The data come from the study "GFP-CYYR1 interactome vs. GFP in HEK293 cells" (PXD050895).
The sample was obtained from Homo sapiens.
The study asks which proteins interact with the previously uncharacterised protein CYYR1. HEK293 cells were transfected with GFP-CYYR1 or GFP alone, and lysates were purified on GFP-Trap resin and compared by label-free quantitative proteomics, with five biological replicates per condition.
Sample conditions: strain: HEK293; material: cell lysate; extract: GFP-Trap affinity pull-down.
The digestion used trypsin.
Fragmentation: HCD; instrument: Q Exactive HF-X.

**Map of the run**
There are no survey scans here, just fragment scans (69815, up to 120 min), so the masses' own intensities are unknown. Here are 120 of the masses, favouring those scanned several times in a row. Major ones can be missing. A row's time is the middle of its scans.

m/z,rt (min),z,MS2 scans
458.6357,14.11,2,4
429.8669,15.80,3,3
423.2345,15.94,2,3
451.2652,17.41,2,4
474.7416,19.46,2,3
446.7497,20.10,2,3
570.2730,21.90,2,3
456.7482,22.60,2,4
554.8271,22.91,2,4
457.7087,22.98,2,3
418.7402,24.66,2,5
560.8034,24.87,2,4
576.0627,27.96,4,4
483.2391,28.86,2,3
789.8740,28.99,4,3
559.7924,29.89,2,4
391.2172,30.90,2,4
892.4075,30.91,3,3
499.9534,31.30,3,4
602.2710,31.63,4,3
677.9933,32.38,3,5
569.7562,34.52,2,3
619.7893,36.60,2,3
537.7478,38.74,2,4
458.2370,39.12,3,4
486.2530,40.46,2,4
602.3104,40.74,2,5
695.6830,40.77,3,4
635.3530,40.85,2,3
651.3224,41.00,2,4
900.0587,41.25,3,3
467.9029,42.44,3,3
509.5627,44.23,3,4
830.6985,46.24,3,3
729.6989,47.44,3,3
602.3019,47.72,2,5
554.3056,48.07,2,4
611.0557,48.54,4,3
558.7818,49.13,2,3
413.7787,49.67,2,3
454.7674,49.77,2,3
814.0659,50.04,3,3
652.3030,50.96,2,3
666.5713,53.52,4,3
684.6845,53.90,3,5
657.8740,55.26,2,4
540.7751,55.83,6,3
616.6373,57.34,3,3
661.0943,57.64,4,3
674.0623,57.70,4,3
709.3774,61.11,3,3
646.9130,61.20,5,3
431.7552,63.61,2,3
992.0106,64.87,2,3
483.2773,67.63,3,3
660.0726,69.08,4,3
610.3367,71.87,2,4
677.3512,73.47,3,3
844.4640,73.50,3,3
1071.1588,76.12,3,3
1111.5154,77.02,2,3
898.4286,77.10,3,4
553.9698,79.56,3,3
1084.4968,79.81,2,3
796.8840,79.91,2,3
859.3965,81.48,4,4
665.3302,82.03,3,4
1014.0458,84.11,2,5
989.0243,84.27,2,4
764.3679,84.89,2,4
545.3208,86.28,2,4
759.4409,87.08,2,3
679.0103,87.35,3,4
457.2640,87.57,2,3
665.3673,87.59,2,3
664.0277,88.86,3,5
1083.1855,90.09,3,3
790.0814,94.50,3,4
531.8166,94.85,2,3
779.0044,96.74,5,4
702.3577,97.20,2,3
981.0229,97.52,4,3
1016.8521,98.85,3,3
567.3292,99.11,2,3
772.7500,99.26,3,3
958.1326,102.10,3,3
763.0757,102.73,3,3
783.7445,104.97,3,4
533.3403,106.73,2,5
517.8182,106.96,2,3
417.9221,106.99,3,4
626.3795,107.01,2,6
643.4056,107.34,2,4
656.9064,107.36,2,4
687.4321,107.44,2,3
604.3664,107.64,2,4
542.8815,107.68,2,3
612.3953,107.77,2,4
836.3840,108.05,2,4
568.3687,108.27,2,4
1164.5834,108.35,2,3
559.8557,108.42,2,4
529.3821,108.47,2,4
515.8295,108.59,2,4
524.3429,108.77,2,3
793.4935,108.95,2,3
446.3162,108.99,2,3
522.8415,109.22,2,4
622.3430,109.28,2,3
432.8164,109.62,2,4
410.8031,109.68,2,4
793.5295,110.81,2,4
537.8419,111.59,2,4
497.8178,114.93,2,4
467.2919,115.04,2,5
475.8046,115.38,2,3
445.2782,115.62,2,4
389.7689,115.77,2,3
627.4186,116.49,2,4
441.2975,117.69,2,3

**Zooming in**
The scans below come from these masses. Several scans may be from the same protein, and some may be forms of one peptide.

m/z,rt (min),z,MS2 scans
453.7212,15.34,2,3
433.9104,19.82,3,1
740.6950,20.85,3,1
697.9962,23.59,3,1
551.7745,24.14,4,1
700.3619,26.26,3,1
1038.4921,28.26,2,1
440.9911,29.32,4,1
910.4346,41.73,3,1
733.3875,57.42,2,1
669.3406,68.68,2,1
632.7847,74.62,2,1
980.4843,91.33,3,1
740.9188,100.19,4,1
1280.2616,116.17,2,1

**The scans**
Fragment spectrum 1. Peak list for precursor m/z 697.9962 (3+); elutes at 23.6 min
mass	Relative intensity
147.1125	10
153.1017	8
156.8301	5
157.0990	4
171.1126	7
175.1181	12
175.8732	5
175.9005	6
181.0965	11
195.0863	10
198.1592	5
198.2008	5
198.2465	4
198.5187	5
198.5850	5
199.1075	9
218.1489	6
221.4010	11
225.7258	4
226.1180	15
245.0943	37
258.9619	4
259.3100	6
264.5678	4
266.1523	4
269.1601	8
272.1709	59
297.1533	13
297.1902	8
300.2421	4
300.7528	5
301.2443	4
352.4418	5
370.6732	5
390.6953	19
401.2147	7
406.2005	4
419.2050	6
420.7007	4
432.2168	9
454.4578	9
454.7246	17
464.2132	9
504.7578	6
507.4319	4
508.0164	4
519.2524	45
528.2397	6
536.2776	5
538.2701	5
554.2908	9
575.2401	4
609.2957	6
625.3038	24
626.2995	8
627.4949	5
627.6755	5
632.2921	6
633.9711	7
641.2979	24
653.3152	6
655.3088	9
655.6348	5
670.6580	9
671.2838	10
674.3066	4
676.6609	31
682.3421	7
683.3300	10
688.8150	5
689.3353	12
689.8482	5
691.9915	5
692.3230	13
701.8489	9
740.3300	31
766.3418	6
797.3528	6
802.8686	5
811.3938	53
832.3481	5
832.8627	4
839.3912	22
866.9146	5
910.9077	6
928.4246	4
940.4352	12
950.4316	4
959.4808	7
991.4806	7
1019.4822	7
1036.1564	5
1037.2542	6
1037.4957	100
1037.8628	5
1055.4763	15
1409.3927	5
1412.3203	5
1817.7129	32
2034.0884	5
Peak labels:
y1 +R	175.1181
y2 +P	272.1709
y3 +E	401.2147
y4 +H	538.2701
y5 +S	625.3038
y6 +D	740.3300
y6 2+	370.6732
y7 +V	839.3912
y8 +T	940.4352
y9 +P	1037.4957
y9 2+	519.2524
y11 2+ +PM[+15.9949]	641.2979
y17 3+	655.3088
b3 +AGP	226.1180
b4 +A	297.1533
b6 +KE	554.2908
b7 +Q	682.3421
b8 +E	811.3938
b8 2+	406.2005
b9 2+ +P	454.7246
b10 +M[+15.9949]	1055.4763
b10 2+	528.2397
b17 2+	910.9077
y9-H2O	1019.4822
y11-CH4SO 2+	609.2957
y11-H2O 2+	632.2921
b6-H2O	536.2776
b10-CH4SO	991.4806
b18-H2O 2+	950.4316
a4	269.1601
p-CH4SO 3+	676.6609
p-H2O 3+	691.9915
p-NH3 3+	692.3230
int PT-CO	171.1126
int PT-H2O	181.0965
int PT	199.1075
int PM[+15.9949]	245.0943
int PAK	297.1902
int PAKEQE	683.3300
What it could be:
1) AGPAKEQEPM[+15.9949]PTVDSHEPR: high, 99%
Protein: Jupiter microtubule associated homolog 2 (JPT2, Q9H910)

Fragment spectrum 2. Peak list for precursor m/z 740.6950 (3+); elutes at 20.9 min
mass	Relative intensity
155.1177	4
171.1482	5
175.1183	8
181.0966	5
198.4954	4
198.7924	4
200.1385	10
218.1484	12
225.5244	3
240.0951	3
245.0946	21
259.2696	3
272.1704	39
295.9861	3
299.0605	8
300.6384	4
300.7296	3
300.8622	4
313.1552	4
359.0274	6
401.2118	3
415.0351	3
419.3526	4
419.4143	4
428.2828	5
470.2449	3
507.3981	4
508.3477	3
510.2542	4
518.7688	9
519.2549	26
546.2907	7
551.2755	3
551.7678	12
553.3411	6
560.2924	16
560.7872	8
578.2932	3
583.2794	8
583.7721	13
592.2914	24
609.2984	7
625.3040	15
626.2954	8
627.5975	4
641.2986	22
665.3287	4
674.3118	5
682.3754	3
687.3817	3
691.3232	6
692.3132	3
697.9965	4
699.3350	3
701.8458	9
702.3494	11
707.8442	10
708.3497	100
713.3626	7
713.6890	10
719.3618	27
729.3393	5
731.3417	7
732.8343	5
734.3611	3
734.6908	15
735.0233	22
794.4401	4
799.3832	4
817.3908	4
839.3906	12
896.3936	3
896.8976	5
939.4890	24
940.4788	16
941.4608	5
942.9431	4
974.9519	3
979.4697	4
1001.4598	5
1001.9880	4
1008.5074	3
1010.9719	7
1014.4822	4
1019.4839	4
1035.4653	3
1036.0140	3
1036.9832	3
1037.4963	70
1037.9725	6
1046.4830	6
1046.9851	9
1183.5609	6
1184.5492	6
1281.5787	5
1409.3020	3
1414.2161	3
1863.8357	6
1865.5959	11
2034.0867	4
Relative to scan 1, the neutral mass is about 128.10 Da heavier. Shared peaks include scan 1's y1, y2, y3, y5, y7, y9, y9 2+ and y11 2+. Shifted by that mass, divided by the ion's charge: scan 1's b6 to 682.3754 (b7 here), b8 to 939.4890 (b9 here), b8 2+ to 470.2449 (b9 2+ here), b9 2+ to 518.7688 (b10 2+ here), b10 to 1183.5609 (b11 here).
Peak labels:
y1 +R	175.1183
y2 +P	272.1704
y3 +E	401.2118
y5 +SH	625.3040
y5 2+	313.1552
y7 +VD	839.3906
y9 +PT	1037.4963
y9 2+	519.2549
y10 +M[+15.9949]	1184.5492
y11 +P	1281.5787
y11 2+	641.2986
y18 2+	1010.9719
y18 3+	674.3118
y19 2+ +A	1046.4830
y19 3+	697.9965
b2 +KA	200.1385
b6	553.3411
b7 +E	682.3754
b9 +QE	939.4890
b9 2+	470.2449
b10 2+ +P	518.7688
b11 +M[+15.9949]	1183.5609
b11 2+	592.2914
b18 2+	974.9519
y9-H2O	1019.4839
y11-CH4SO 2+	609.2984
y19-NH3 2+	1037.9725
b10-NH3 2+	510.2542
b11-H2O 2+	583.2794
b11-NH3 2+	583.7721
b19-H2O 2+	1014.4822
p-CH4SO 3+	719.3618
p-H2O 3+	734.6908
p-NH3 3+	735.0233
int PM[+15.9949]	245.0946
y19 2+ isotope	1046.9851
What it could be:
1) KAGPAKEQEPM[+15.9949]PTVDSHEPR: high, 99%
Protein: Jupiter microtubule associated homolog 2 (JPT2, Q9H910)

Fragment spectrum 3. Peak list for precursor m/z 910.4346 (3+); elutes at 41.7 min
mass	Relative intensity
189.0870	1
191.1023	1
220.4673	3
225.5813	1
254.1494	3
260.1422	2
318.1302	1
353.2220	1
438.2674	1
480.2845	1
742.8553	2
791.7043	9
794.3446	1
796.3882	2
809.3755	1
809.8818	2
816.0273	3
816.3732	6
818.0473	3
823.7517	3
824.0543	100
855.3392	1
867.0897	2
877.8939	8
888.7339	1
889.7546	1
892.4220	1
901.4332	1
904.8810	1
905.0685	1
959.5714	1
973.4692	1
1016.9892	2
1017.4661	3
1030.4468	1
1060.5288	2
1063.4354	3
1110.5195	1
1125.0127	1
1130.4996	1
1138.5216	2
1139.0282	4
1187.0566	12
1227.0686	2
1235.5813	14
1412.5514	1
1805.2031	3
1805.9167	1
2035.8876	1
Peak labels:
y14 2+	742.8553
y18 2+	973.4692
y19 2+ +S	1016.9892
y22 2+ +GGE	1138.5216
y23 2+ +P	1187.0566
y23 3+	791.7043
y24 2+ +P	1235.5813
y24 3+	824.0543
b2 +MK	260.1422
y24-NH3 2+	1227.0686
y22 2+ isotope	1139.0282
What it could be:
1) MKPPGGESSNLFGSPEEATPSSRPNR: low, 60%
2) none of these: low, 40%
Protein: Jupiter microtubule associated homolog 2 (JPT2, Q9H910), if the peptide is right

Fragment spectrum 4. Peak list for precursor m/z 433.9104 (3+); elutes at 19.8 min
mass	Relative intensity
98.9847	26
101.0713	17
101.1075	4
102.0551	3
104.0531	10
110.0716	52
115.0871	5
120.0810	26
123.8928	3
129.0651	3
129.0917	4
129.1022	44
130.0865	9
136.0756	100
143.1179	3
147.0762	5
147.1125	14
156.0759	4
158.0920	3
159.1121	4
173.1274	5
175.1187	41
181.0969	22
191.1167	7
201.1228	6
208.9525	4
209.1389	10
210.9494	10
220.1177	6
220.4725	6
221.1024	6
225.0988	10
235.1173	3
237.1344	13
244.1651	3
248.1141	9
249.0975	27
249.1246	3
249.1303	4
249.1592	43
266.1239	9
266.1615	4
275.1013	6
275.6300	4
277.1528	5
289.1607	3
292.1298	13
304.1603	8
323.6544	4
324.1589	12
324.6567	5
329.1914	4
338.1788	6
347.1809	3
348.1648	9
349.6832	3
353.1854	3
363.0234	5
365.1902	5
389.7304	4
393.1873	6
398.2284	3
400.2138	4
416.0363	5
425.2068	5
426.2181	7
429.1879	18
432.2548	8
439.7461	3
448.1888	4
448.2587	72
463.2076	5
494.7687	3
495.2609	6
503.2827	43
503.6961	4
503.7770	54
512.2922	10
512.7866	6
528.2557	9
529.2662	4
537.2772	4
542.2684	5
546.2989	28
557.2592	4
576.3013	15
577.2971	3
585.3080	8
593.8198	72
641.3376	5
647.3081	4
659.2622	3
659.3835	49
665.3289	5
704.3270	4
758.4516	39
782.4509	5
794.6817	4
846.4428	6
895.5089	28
Peak labels:
y1 +R	175.1187
y2 +E	304.1603
y3 +K	432.2548
y4 +N	546.2989
y5 +I	659.3835
y6 +V	758.4516
y7 +H	895.5089
y7 2+	448.2587
y8 2+ +Q	512.2922
y9 2+ +Y	593.8198
b2 +IY	277.1528
b4 +QH	542.2684
b5 +V	641.3376
y1-NH3	158.0920
y7-NH3 2+	439.7461
y8-H2O 2+	503.2827
y8-NH3 2+	503.7770
y9-NH3 2+	585.3080
a2	249.1592
int HV-CO	209.1389
int HV	237.1344
int QH	266.1239
int YQ	292.1298
int QHV	365.1902
int YQH	429.1879
int YQHV	528.2557
Imm-Q	101.0713
Imm-K	101.1075
Imm-E	102.0551
Imm-H	110.0716
Imm-Y	136.0756
What it could be:
1) IYQHVINKER: high, 99%
Protein: CTP synthase 2 (CTPS2, Q9NRF8)

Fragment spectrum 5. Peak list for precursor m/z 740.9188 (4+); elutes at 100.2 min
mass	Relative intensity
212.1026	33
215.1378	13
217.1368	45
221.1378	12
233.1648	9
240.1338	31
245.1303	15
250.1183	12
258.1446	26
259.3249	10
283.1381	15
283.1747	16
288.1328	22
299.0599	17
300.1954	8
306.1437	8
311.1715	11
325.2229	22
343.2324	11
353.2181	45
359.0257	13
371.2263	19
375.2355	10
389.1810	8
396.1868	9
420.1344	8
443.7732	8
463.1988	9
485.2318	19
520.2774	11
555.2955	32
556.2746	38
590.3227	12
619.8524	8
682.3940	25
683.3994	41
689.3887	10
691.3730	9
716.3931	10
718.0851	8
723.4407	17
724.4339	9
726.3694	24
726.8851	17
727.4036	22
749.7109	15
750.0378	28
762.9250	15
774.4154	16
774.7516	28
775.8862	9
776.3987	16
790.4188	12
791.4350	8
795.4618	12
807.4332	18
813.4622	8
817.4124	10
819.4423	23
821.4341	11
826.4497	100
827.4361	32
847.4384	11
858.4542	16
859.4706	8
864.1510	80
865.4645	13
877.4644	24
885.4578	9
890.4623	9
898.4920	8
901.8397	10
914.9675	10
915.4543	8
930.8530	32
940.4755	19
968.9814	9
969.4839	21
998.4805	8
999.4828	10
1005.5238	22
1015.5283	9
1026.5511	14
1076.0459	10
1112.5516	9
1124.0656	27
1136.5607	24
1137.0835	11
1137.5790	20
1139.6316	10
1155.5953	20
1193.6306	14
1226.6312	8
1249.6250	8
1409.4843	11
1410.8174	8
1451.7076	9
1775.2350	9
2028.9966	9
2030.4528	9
Peak labels:
y5	555.2955
y6 +K	683.3994
y9 +ETI	1026.5511
y10 +E	1155.5953
y14 2+	791.4350
y20 3+	774.4154
y21 3+ +V	807.4332
y22 3+ +G	826.4497
y23 3+ +I	864.1510
y24 3+ +I	901.8397
y25 3+ +S	930.8530
b3 +GLS	258.1446
b4 +I	371.2263
b21 2+	1139.6316
y10-H2O	1137.5790
b3-H2O	240.1338
b4-H2O	353.2181
b15-H2O 2+	795.4618
a4	343.2324
int QQID	485.2318
y20 3+ isotope	774.7516
What it could be:
1) GLSIIGVQQIDRVVEVVEETIKGHSVR: fairly high, 90%
Protein: Threonylcarbamoyladenosine tRNA methylthiotransferase (CDKAL1, Q5VV42)
Probable second peptide in the scan: ASFITPVPGGVGPMTVAMLMQSTVESAKR, charge 4, m/z 741.39; its peaks: b3 306.1437, b5 520.2774, y5 590.3227, y6 689.3887, b7 716.3931, y8 877.4644, y9 1005.5238, y10 1136.5607

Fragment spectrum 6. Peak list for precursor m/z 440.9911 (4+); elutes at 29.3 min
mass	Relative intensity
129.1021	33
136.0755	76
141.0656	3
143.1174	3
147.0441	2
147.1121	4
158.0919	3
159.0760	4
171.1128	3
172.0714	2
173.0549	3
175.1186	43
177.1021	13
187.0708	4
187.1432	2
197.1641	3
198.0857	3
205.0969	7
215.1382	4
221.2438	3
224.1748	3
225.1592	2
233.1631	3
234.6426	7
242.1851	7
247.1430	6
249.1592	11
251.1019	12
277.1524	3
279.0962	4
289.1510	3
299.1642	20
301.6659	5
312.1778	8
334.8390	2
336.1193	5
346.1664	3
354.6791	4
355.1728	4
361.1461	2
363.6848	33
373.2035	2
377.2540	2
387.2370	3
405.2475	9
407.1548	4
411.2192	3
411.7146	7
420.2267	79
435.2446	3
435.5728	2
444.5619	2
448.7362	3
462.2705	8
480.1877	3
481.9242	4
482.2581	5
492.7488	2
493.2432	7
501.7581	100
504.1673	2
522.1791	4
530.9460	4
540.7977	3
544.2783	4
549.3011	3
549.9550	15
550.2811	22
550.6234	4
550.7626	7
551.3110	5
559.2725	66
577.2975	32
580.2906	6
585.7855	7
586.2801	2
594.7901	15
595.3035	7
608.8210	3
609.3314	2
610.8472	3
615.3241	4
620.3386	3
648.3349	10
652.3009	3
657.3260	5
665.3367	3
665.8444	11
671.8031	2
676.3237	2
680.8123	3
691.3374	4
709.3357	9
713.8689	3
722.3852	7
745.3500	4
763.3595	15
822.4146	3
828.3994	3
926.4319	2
Peak labels:
y1 +R	175.1186
y2 +H	312.1778
y3 2+ +R	234.6426
y4 2+ +E	299.1642
y5 2+ +E	363.6848
y6 2+ +I	420.2267
y13 3+	544.2783
b2 +KL	242.1851
b3 +Y	405.2475
b4 +G	462.2705
b5 +D	577.2975
b5 2+	289.1510
y1-NH3	158.0919
y4-NH3	580.2906
y5-NH3	709.3357
y5-H2O 2+	354.6791
y5-NH3 2+	355.1728
y6-NH3	822.4146
y6-H2O 2+	411.2192
y6-NH3 2+	411.7146
b2-H2O	224.1748
b2-NH3	225.1592
b3-H2O	387.2370
a3	377.2540
a5	549.3011
int GD	173.0549
int LY-CO	249.1592
int LY	277.1524
int YGD	336.1193
Imm-Y	136.0755
What it could be:
1) KLYGDVPFIEERHR via the M+2 peak: fairly high, 90%
Protein: CTP synthase 2 (CTPS2, Q9NRF8)

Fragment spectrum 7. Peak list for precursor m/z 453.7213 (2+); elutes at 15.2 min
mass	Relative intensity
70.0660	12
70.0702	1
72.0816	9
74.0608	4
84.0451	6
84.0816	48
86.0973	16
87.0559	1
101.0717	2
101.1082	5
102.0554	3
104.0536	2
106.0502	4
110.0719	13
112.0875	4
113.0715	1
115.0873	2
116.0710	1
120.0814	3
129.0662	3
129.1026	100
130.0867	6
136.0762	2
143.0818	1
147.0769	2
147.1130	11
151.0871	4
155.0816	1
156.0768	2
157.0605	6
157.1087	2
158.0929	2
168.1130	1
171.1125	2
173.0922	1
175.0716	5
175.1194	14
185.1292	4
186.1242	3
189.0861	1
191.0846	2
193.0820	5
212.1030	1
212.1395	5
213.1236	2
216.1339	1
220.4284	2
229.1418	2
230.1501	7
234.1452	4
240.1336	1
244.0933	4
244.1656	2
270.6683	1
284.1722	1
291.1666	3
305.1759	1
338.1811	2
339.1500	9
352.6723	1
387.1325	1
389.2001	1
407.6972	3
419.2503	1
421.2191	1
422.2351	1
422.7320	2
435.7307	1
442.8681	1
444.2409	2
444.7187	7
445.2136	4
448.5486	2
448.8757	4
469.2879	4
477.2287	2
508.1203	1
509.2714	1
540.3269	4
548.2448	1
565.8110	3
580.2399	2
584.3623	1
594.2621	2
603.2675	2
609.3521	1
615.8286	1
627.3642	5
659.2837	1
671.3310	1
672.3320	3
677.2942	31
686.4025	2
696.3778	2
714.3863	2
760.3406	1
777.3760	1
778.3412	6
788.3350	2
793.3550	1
Peak labels:
y1 +K	147.1130
y2 +S	234.1452
y3 +G	291.1666
y5 +GE	477.2287
y6 +C	580.2399
y7 +P	677.2942
y7 2+	339.1500
y8 +T	778.3412
b2 +KT	230.1501
y1-H2O	129.1026
y1-NH3	130.0867
y2-H2O	216.1339
y7-H2O	659.2837
b2-H2O	212.1395
b2-NH3	213.1236
a1	101.1082
p-H2O 2+	444.7187
int GEG	244.0933
int PCGE	387.1325
Imm-P	70.0660
Imm-T	74.0608
Imm-E-H2O	84.0451
Imm-K-NH3	84.0816
Imm-E	102.0554
What it could be:
1) KTPCGEGSK: high, 99%
Protein: Small ribosomal subunit protein uS10 (RPS20, P60866)

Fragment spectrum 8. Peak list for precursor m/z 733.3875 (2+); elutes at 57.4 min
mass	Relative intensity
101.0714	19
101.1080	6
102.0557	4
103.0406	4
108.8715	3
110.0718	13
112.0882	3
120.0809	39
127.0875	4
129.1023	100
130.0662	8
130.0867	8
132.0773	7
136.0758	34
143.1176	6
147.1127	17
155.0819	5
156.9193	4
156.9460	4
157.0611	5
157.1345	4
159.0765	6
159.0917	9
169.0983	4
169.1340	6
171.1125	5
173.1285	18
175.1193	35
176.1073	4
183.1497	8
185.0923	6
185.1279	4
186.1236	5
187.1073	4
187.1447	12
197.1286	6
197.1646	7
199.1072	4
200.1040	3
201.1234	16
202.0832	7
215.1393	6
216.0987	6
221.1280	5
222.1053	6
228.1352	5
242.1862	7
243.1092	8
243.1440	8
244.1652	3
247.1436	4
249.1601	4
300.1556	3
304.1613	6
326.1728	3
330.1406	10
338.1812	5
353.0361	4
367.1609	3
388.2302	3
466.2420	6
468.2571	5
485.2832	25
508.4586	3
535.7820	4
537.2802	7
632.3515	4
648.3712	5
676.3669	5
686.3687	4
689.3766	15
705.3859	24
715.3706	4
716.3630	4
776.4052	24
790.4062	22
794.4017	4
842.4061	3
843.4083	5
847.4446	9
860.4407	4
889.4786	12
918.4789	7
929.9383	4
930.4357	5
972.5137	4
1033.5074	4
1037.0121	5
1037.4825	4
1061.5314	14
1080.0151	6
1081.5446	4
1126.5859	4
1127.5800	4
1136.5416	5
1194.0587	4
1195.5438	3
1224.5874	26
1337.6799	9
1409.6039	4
Peak labels:
y1 +R	175.1193
y2 +E	304.1613
y6	790.4062
y7 +V	889.4786
y9 +GD	1061.5314
y10 +Y	1224.5874
y11 +L	1337.6799
b2 +KL	242.1862
b6	676.3669
a1	101.1080
a6	648.3712
Imm-E	102.0557
Imm-R-NH3	112.0882
Imm-F	120.0809
Imm-Y	136.0758
What it could be:
1) KLYGDVPFIEER: high, 99%
Protein: CTP synthase 2 (CTPS2, Q9NRF8)

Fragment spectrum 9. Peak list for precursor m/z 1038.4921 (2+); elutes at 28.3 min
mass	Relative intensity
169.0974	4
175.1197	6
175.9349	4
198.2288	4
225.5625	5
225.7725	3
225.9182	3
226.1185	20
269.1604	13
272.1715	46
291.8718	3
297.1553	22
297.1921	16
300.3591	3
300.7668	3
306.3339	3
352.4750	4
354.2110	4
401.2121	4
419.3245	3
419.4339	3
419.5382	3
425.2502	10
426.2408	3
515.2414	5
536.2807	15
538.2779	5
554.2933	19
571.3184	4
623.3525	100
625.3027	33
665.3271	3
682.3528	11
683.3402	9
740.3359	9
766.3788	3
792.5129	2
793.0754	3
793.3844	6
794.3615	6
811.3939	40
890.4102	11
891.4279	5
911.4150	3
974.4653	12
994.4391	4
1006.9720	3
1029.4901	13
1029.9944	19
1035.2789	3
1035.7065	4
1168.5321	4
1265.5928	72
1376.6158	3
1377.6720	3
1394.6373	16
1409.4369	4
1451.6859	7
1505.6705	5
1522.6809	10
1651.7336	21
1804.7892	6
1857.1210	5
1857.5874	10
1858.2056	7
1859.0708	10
Compared with scan 1, this peptide measures about 16.00 Da lighter. Shared peaks include scan 1's b7, b8, y1, y2, y3, y4, y5 and y6.
Peak labels:
y1 +R	175.1197
y2 +P	272.1715
y3 +E	401.2121
y4 +H	538.2779
y5 +S	625.3027
y6 +D	740.3359
y10	1168.5321
y11 +P	1265.5928
y12 +E	1394.6373
y13 +Q	1522.6809
y14 +E	1651.7336
y15 2+ +K	890.4102
y17 2+ +PA	974.4653
b3 +AGP	226.1185
b4 +A	297.1553
b5 +K	425.2502
b6 +E	554.2933
b7 +Q	682.3528
b8 +E	811.3939
b14	1451.6859
y12-H2O	1376.6158
y13-NH3	1505.6705
b6-H2O	536.2807
b7-NH3	665.3271
b8-H2O	793.3844
b8-NH3	794.3615
b9-NH3	891.4279
a4	269.1604
p-H2O 2+	1029.4901
p-NH3 2+	1029.9944
int PA	169.0974
int PAK	297.1921
int GPAK	354.2110
int PAKEQE	683.3402
What it could be:
1) AGPAKEQEPMPTVDSHEPR: high, 99%
Protein: Jupiter microtubule associated homolog 2 (JPT2, Q9H910)

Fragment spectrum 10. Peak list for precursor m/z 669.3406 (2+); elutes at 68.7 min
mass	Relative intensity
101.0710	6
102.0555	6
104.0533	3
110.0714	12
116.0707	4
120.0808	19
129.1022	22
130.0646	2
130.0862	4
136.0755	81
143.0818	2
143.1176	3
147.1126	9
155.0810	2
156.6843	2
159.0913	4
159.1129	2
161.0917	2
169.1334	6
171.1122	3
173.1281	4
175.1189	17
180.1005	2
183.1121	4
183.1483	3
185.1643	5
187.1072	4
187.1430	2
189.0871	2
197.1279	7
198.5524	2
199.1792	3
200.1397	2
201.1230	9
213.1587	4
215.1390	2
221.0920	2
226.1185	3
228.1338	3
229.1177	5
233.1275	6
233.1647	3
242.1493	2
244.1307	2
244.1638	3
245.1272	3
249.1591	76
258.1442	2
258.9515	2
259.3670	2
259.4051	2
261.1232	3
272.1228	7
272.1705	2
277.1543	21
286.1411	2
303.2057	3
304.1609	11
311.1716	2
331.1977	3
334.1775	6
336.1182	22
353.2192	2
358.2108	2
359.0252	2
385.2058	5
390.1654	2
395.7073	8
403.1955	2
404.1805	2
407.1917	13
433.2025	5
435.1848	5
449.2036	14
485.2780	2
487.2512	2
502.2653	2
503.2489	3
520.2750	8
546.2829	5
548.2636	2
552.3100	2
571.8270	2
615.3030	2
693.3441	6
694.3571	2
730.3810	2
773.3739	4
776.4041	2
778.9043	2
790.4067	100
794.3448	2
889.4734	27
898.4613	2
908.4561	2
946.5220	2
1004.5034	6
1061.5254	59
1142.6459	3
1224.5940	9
Against scan 8, the neutral mass is about 128.09 Da lighter. Recurring here: that scan's y1, y2, y6, y7, y9 and y10. Shifted by that mass: that scan's b6 to 548.2636 (b5 here).
Peak labels:
y1 +R	175.1189
y2 +E	304.1609
y3 +E	433.2025
y4 +I	546.2829
y6 +PF	790.4067
y6 2+	395.7073
y7 +V	889.4734
y8 +D	1004.5034
y9 +G	1061.5254
y10 +Y	1224.5940
b2 +LY	277.1543
b3 +G	334.1775
b4 +D	449.2036
b5 +V	548.2636
y6-NH3	773.3739
a2	249.1591
a5	520.2750
int VP-CO	169.1334
int VP	197.1279
int YG	221.0920
int PF	245.1272
int GDV	272.1228
int YGD	336.1182
int PFI	358.2108
int YGDV	435.1848
int PFIE	487.2512
Imm-E	102.0555
Imm-F	120.0808
Imm-Y	136.0755
What it could be:
1) LYGDVPFIEER: high, 99%
Protein: CTP synthase 2 (CTPS2, Q9NRF8)

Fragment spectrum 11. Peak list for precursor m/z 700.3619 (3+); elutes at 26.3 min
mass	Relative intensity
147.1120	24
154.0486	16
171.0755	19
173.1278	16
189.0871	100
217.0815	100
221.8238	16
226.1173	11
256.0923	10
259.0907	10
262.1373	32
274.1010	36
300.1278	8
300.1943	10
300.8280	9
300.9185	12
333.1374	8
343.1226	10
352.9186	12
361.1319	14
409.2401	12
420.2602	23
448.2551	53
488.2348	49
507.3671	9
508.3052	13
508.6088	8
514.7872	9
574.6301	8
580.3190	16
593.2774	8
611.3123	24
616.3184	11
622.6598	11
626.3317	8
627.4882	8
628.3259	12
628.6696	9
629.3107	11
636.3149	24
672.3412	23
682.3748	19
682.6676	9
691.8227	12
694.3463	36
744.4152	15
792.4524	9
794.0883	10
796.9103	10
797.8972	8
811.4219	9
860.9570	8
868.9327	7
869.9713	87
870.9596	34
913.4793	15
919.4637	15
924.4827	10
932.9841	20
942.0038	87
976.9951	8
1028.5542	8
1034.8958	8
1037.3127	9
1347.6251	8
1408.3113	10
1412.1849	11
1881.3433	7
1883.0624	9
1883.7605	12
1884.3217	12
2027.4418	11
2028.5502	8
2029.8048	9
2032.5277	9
Peak labels:
y1 +K	147.1120
y2 +D	262.1373
y4 +PE	488.2348
y5 +K	616.3184
y6 +K	744.4152
y9 +NAV	1028.5542
y9 2+	514.7872
y15 2+	869.9713
y16 2+ +S	913.4793
y17 2+ +G	942.0038
b2 +SE	217.0815
b3 +G	274.1010
b4 +S	361.1319
b11 2+	593.2774
b17 2+	919.4637
b18 2+ +D	976.9951
y15-H2O 2+	860.9570
y17-H2O 2+	932.9841
b3-H2O	256.0923
b4-H2O	343.1226
b15-NH3 2+	797.8972
a2	189.0871
a4	333.1374
p-H2O 3+	694.3463
What it could be:
1) SEGSPSQRLENAVKKPEDK: high, 99%
Protein: Mitogen-activated protein kinase kinase kinase kinase 4 (MAP4K4, O95819)

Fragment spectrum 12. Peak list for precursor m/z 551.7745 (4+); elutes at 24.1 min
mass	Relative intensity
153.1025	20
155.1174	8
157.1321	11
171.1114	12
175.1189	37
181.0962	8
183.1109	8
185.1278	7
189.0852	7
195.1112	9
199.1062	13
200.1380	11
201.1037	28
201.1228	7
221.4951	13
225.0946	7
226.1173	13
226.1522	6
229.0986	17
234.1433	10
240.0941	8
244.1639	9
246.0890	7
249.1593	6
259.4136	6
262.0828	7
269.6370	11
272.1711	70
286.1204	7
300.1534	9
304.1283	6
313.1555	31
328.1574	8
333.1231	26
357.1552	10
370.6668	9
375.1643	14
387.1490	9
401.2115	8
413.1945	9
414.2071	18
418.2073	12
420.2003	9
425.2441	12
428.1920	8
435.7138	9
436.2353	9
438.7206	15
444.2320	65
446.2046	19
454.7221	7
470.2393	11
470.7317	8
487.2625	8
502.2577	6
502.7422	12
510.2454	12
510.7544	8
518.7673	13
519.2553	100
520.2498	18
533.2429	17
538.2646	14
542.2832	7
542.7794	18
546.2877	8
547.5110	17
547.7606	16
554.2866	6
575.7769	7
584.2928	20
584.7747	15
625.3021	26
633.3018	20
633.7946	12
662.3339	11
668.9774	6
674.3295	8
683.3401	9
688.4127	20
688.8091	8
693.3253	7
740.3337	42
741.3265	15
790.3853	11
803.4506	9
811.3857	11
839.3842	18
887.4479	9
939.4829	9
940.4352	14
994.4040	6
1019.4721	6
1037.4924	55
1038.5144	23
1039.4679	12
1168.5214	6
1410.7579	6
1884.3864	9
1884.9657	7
Against scan 2, this peptide measures about 15.99 Da lighter. The peaks in common include that scan's y1, y2, y3, y5, y5 2+, y7, y9 and y9 2+. Shifted by that mass, divided by the ion's charge: that scan's b11 2+ to 584.2928, y11 2+ to 633.3018, y18 3+ to 668.9774.
Peak labels:
y1 +R	175.1189
y2 +P	272.1711
y3 +E	401.2115
y4 +H	538.2646
y4 2+	269.6370
y5 +S	625.3021
y5 2+	313.1555
y6 +D	740.3337
y6 2+	370.6668
y7 +V	839.3842
y7 2+	420.2003
y8 +T	940.4352
y8 2+	470.7317
y9 +P	1037.4924
y9 2+	519.2553
y10 +M	1168.5214
y10 2+	584.7747
y11 2+ +P	633.3018
y18 3+	668.9774
y19 2+ +A	1038.5144
b2 +KA	200.1380
b5 +GPA	425.2441
b9	939.4829
b9 2+	470.2393
b10 2+ +P	518.7673
b11 2+ +M	584.2928
b13 2+ +PT	683.3401
b15 2+ +VD	790.3853
y4-H2O	520.2498
y9-H2O	1019.4721
y9-H2O 2+	510.2454
y12-H2O 2+	688.8091
b2-NH3	183.1109
b11-NH3 2+	575.7769
b13-H2O 2+	674.3295
p-NH3 4+	547.5110
int PT-CO	171.1114
int PT-H2O	181.0962
int PT	199.1062
int PM-CO	201.1037
int TV	201.1228
int SH	225.0946
int AGP	226.1173
int PM	229.0986
int EQE	387.1490
int PAKEQ	554.2866
p-NH3 4+ isotope	547.7606
What it could be:
1) KAGPAKEQEPMPTVDSHEPR: high, 99%
Protein: Jupiter microtubule associated homolog 2 (JPT2, Q9H910)

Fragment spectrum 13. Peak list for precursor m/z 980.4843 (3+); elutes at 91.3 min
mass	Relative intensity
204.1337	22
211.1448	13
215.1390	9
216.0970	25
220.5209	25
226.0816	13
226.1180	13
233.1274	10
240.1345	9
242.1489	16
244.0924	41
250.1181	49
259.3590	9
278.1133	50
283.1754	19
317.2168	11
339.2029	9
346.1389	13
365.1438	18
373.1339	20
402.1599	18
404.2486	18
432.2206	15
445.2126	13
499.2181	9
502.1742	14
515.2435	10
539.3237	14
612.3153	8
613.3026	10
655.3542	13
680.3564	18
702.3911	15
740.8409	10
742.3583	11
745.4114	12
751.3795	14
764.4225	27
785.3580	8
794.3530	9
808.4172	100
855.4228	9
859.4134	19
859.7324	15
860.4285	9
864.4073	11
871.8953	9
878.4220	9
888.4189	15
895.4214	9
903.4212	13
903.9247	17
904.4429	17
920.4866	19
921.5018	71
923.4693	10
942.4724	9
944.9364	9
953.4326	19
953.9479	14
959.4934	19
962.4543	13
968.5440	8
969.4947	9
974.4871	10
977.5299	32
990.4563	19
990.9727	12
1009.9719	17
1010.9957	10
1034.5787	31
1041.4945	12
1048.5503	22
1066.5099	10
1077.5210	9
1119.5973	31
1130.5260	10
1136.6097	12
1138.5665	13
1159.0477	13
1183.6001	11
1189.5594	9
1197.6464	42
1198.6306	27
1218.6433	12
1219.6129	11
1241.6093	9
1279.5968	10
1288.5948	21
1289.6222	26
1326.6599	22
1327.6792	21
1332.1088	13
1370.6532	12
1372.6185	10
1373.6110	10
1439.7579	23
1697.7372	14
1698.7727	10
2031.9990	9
Peak labels:
y2 +GK	204.1337
y3 +L	317.2168
y4 +S	404.2486
y6 +FE	680.3564
y8 +GA	808.4172
y9 +L	921.5018
y10 +L	1034.5787
y11 +Y	1197.6464
y13 +LE	1439.7579
y24 3+	942.4724
b2 +NE	244.0924
b3 +E	373.1339
b4 +E	502.1742
b11	1372.6185
b14 2+ +QLE	871.8953
b15 2+ +Y	953.4326
b16 2+ +L	1009.9719
b17 2+ +L	1066.5099
b2-H2O	226.0816
b15-NH3 2+	944.9364
a2	216.0970
p-H2O 3+	974.4871
int LGA	242.1489
b11 isotope	1373.6110
What it could be:
1) NEEENEKEKELQLEYLLGAFESLGK: high, 99%
Protein: Proteasome adapter and scaffold protein ECM29 (ECPAS, Q5VYK3)

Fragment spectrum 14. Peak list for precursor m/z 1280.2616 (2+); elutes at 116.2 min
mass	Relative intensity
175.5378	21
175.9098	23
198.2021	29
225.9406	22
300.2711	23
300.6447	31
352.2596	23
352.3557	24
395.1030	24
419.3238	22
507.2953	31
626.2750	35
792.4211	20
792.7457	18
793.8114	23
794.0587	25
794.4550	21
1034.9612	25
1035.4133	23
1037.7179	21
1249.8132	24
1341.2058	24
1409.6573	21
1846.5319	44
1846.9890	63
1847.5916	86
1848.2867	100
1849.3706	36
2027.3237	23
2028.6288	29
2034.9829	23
Peak labels: no assignments
What it could be: no reliable match

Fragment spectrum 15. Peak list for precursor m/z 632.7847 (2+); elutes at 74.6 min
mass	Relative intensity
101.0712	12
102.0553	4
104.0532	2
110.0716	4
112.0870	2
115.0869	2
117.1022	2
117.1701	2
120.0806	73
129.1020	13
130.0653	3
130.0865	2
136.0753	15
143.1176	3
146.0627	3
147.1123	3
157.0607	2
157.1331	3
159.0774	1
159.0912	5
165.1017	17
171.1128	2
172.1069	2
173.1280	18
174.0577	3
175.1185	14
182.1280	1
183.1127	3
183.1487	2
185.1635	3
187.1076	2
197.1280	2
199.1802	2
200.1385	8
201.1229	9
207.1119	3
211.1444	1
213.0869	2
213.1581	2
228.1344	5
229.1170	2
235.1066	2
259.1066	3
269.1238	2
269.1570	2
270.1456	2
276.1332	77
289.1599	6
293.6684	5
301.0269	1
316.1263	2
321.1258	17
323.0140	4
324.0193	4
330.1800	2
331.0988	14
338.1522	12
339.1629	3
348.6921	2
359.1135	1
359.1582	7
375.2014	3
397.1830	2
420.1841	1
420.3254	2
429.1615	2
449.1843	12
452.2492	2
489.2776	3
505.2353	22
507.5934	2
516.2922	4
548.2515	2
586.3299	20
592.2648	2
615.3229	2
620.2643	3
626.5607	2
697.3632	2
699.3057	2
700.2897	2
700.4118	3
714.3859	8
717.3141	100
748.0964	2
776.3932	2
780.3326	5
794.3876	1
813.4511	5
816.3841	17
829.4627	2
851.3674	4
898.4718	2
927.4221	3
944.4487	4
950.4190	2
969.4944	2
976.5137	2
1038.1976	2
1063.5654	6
Peak labels:
y1 +R	175.1185
y3 +GG	289.1599
y5 +SE	505.2353
y6 +D	620.2643
y7 +P	717.3141
y7 2+	359.1582
y8 +V	816.3841
y9 +Q	944.4487
b1 +[+42.0106]-M	174.0577
b2 +F	321.1258
b3 +Q	449.1843
b4 +V	548.2515
y7-H2O	699.3057
y7-NH3	700.2897
y9-NH3	927.4221
a1	146.0627
int VP	197.1280
int QV-CO	200.1385
int PD	213.0869
int QV	228.1344
int FQ	276.1332
int FQV	375.2014
int PDSE	429.1615
Imm-Q	101.0712
Imm-E	102.0553
Imm-M	104.0532
Imm-R-NH3	112.0870
Imm-F	120.0806
What it could be:
1) [+42.0106]-MFQVPDSEGGR: high, 99%
Protein: Jupiter microtubule associated homolog 2 (JPT2, Q9H910)

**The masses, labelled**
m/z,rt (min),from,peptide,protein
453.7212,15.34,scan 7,KTPCGEGSK,RPS20
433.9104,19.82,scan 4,IYQHVINKER,CTPS2
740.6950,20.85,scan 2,KAGPAKEQEPM[+15.9949]PTVDSHEPR,JPT2
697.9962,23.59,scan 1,AGPAKEQEPM[+15.9949]PTVDSHEPR,JPT2
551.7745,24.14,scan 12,KAGPAKEQEPMPTVDSHEPR,JPT2
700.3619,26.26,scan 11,SEGSPSQRLENAVKKPEDK,MAP4K4
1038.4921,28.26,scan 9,AGPAKEQEPMPTVDSHEPR,JPT2
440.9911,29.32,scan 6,KLYGDVPFIEERHR via the M+2 peak,CTPS2
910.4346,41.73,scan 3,MKPPGGESSNLFGSPEEATPSSRPNR (uncertain),"JPT2, if the peptide is right"
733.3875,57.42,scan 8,KLYGDVPFIEER,CTPS2
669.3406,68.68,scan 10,LYGDVPFIEER,CTPS2
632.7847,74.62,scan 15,[+42.0106]-MFQVPDSEGGR,JPT2
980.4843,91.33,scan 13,NEEENEKEKELQLEYLLGAFESLGK,ECPAS
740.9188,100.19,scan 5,GLSIIGVQQIDRVVEVVEETIKGHSVR,CDKAL1
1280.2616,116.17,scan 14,unknown,-

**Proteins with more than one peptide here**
- Scans 1, 2, 9, 12 and 15: 3 peptides of Jupiter microtubule associated homolog 2 (JPT2, Q9H910). These scans cover residues 1-11 and 147-166 of its 190 residues. Scan 3 may belong here too.
- Scans 4, 6, 8 and 10: 4 peptides of CTP synthase 2 (CTPS2, Q9NRF8). These scans cover residues 93-102 and 466-479 of its 586 residues.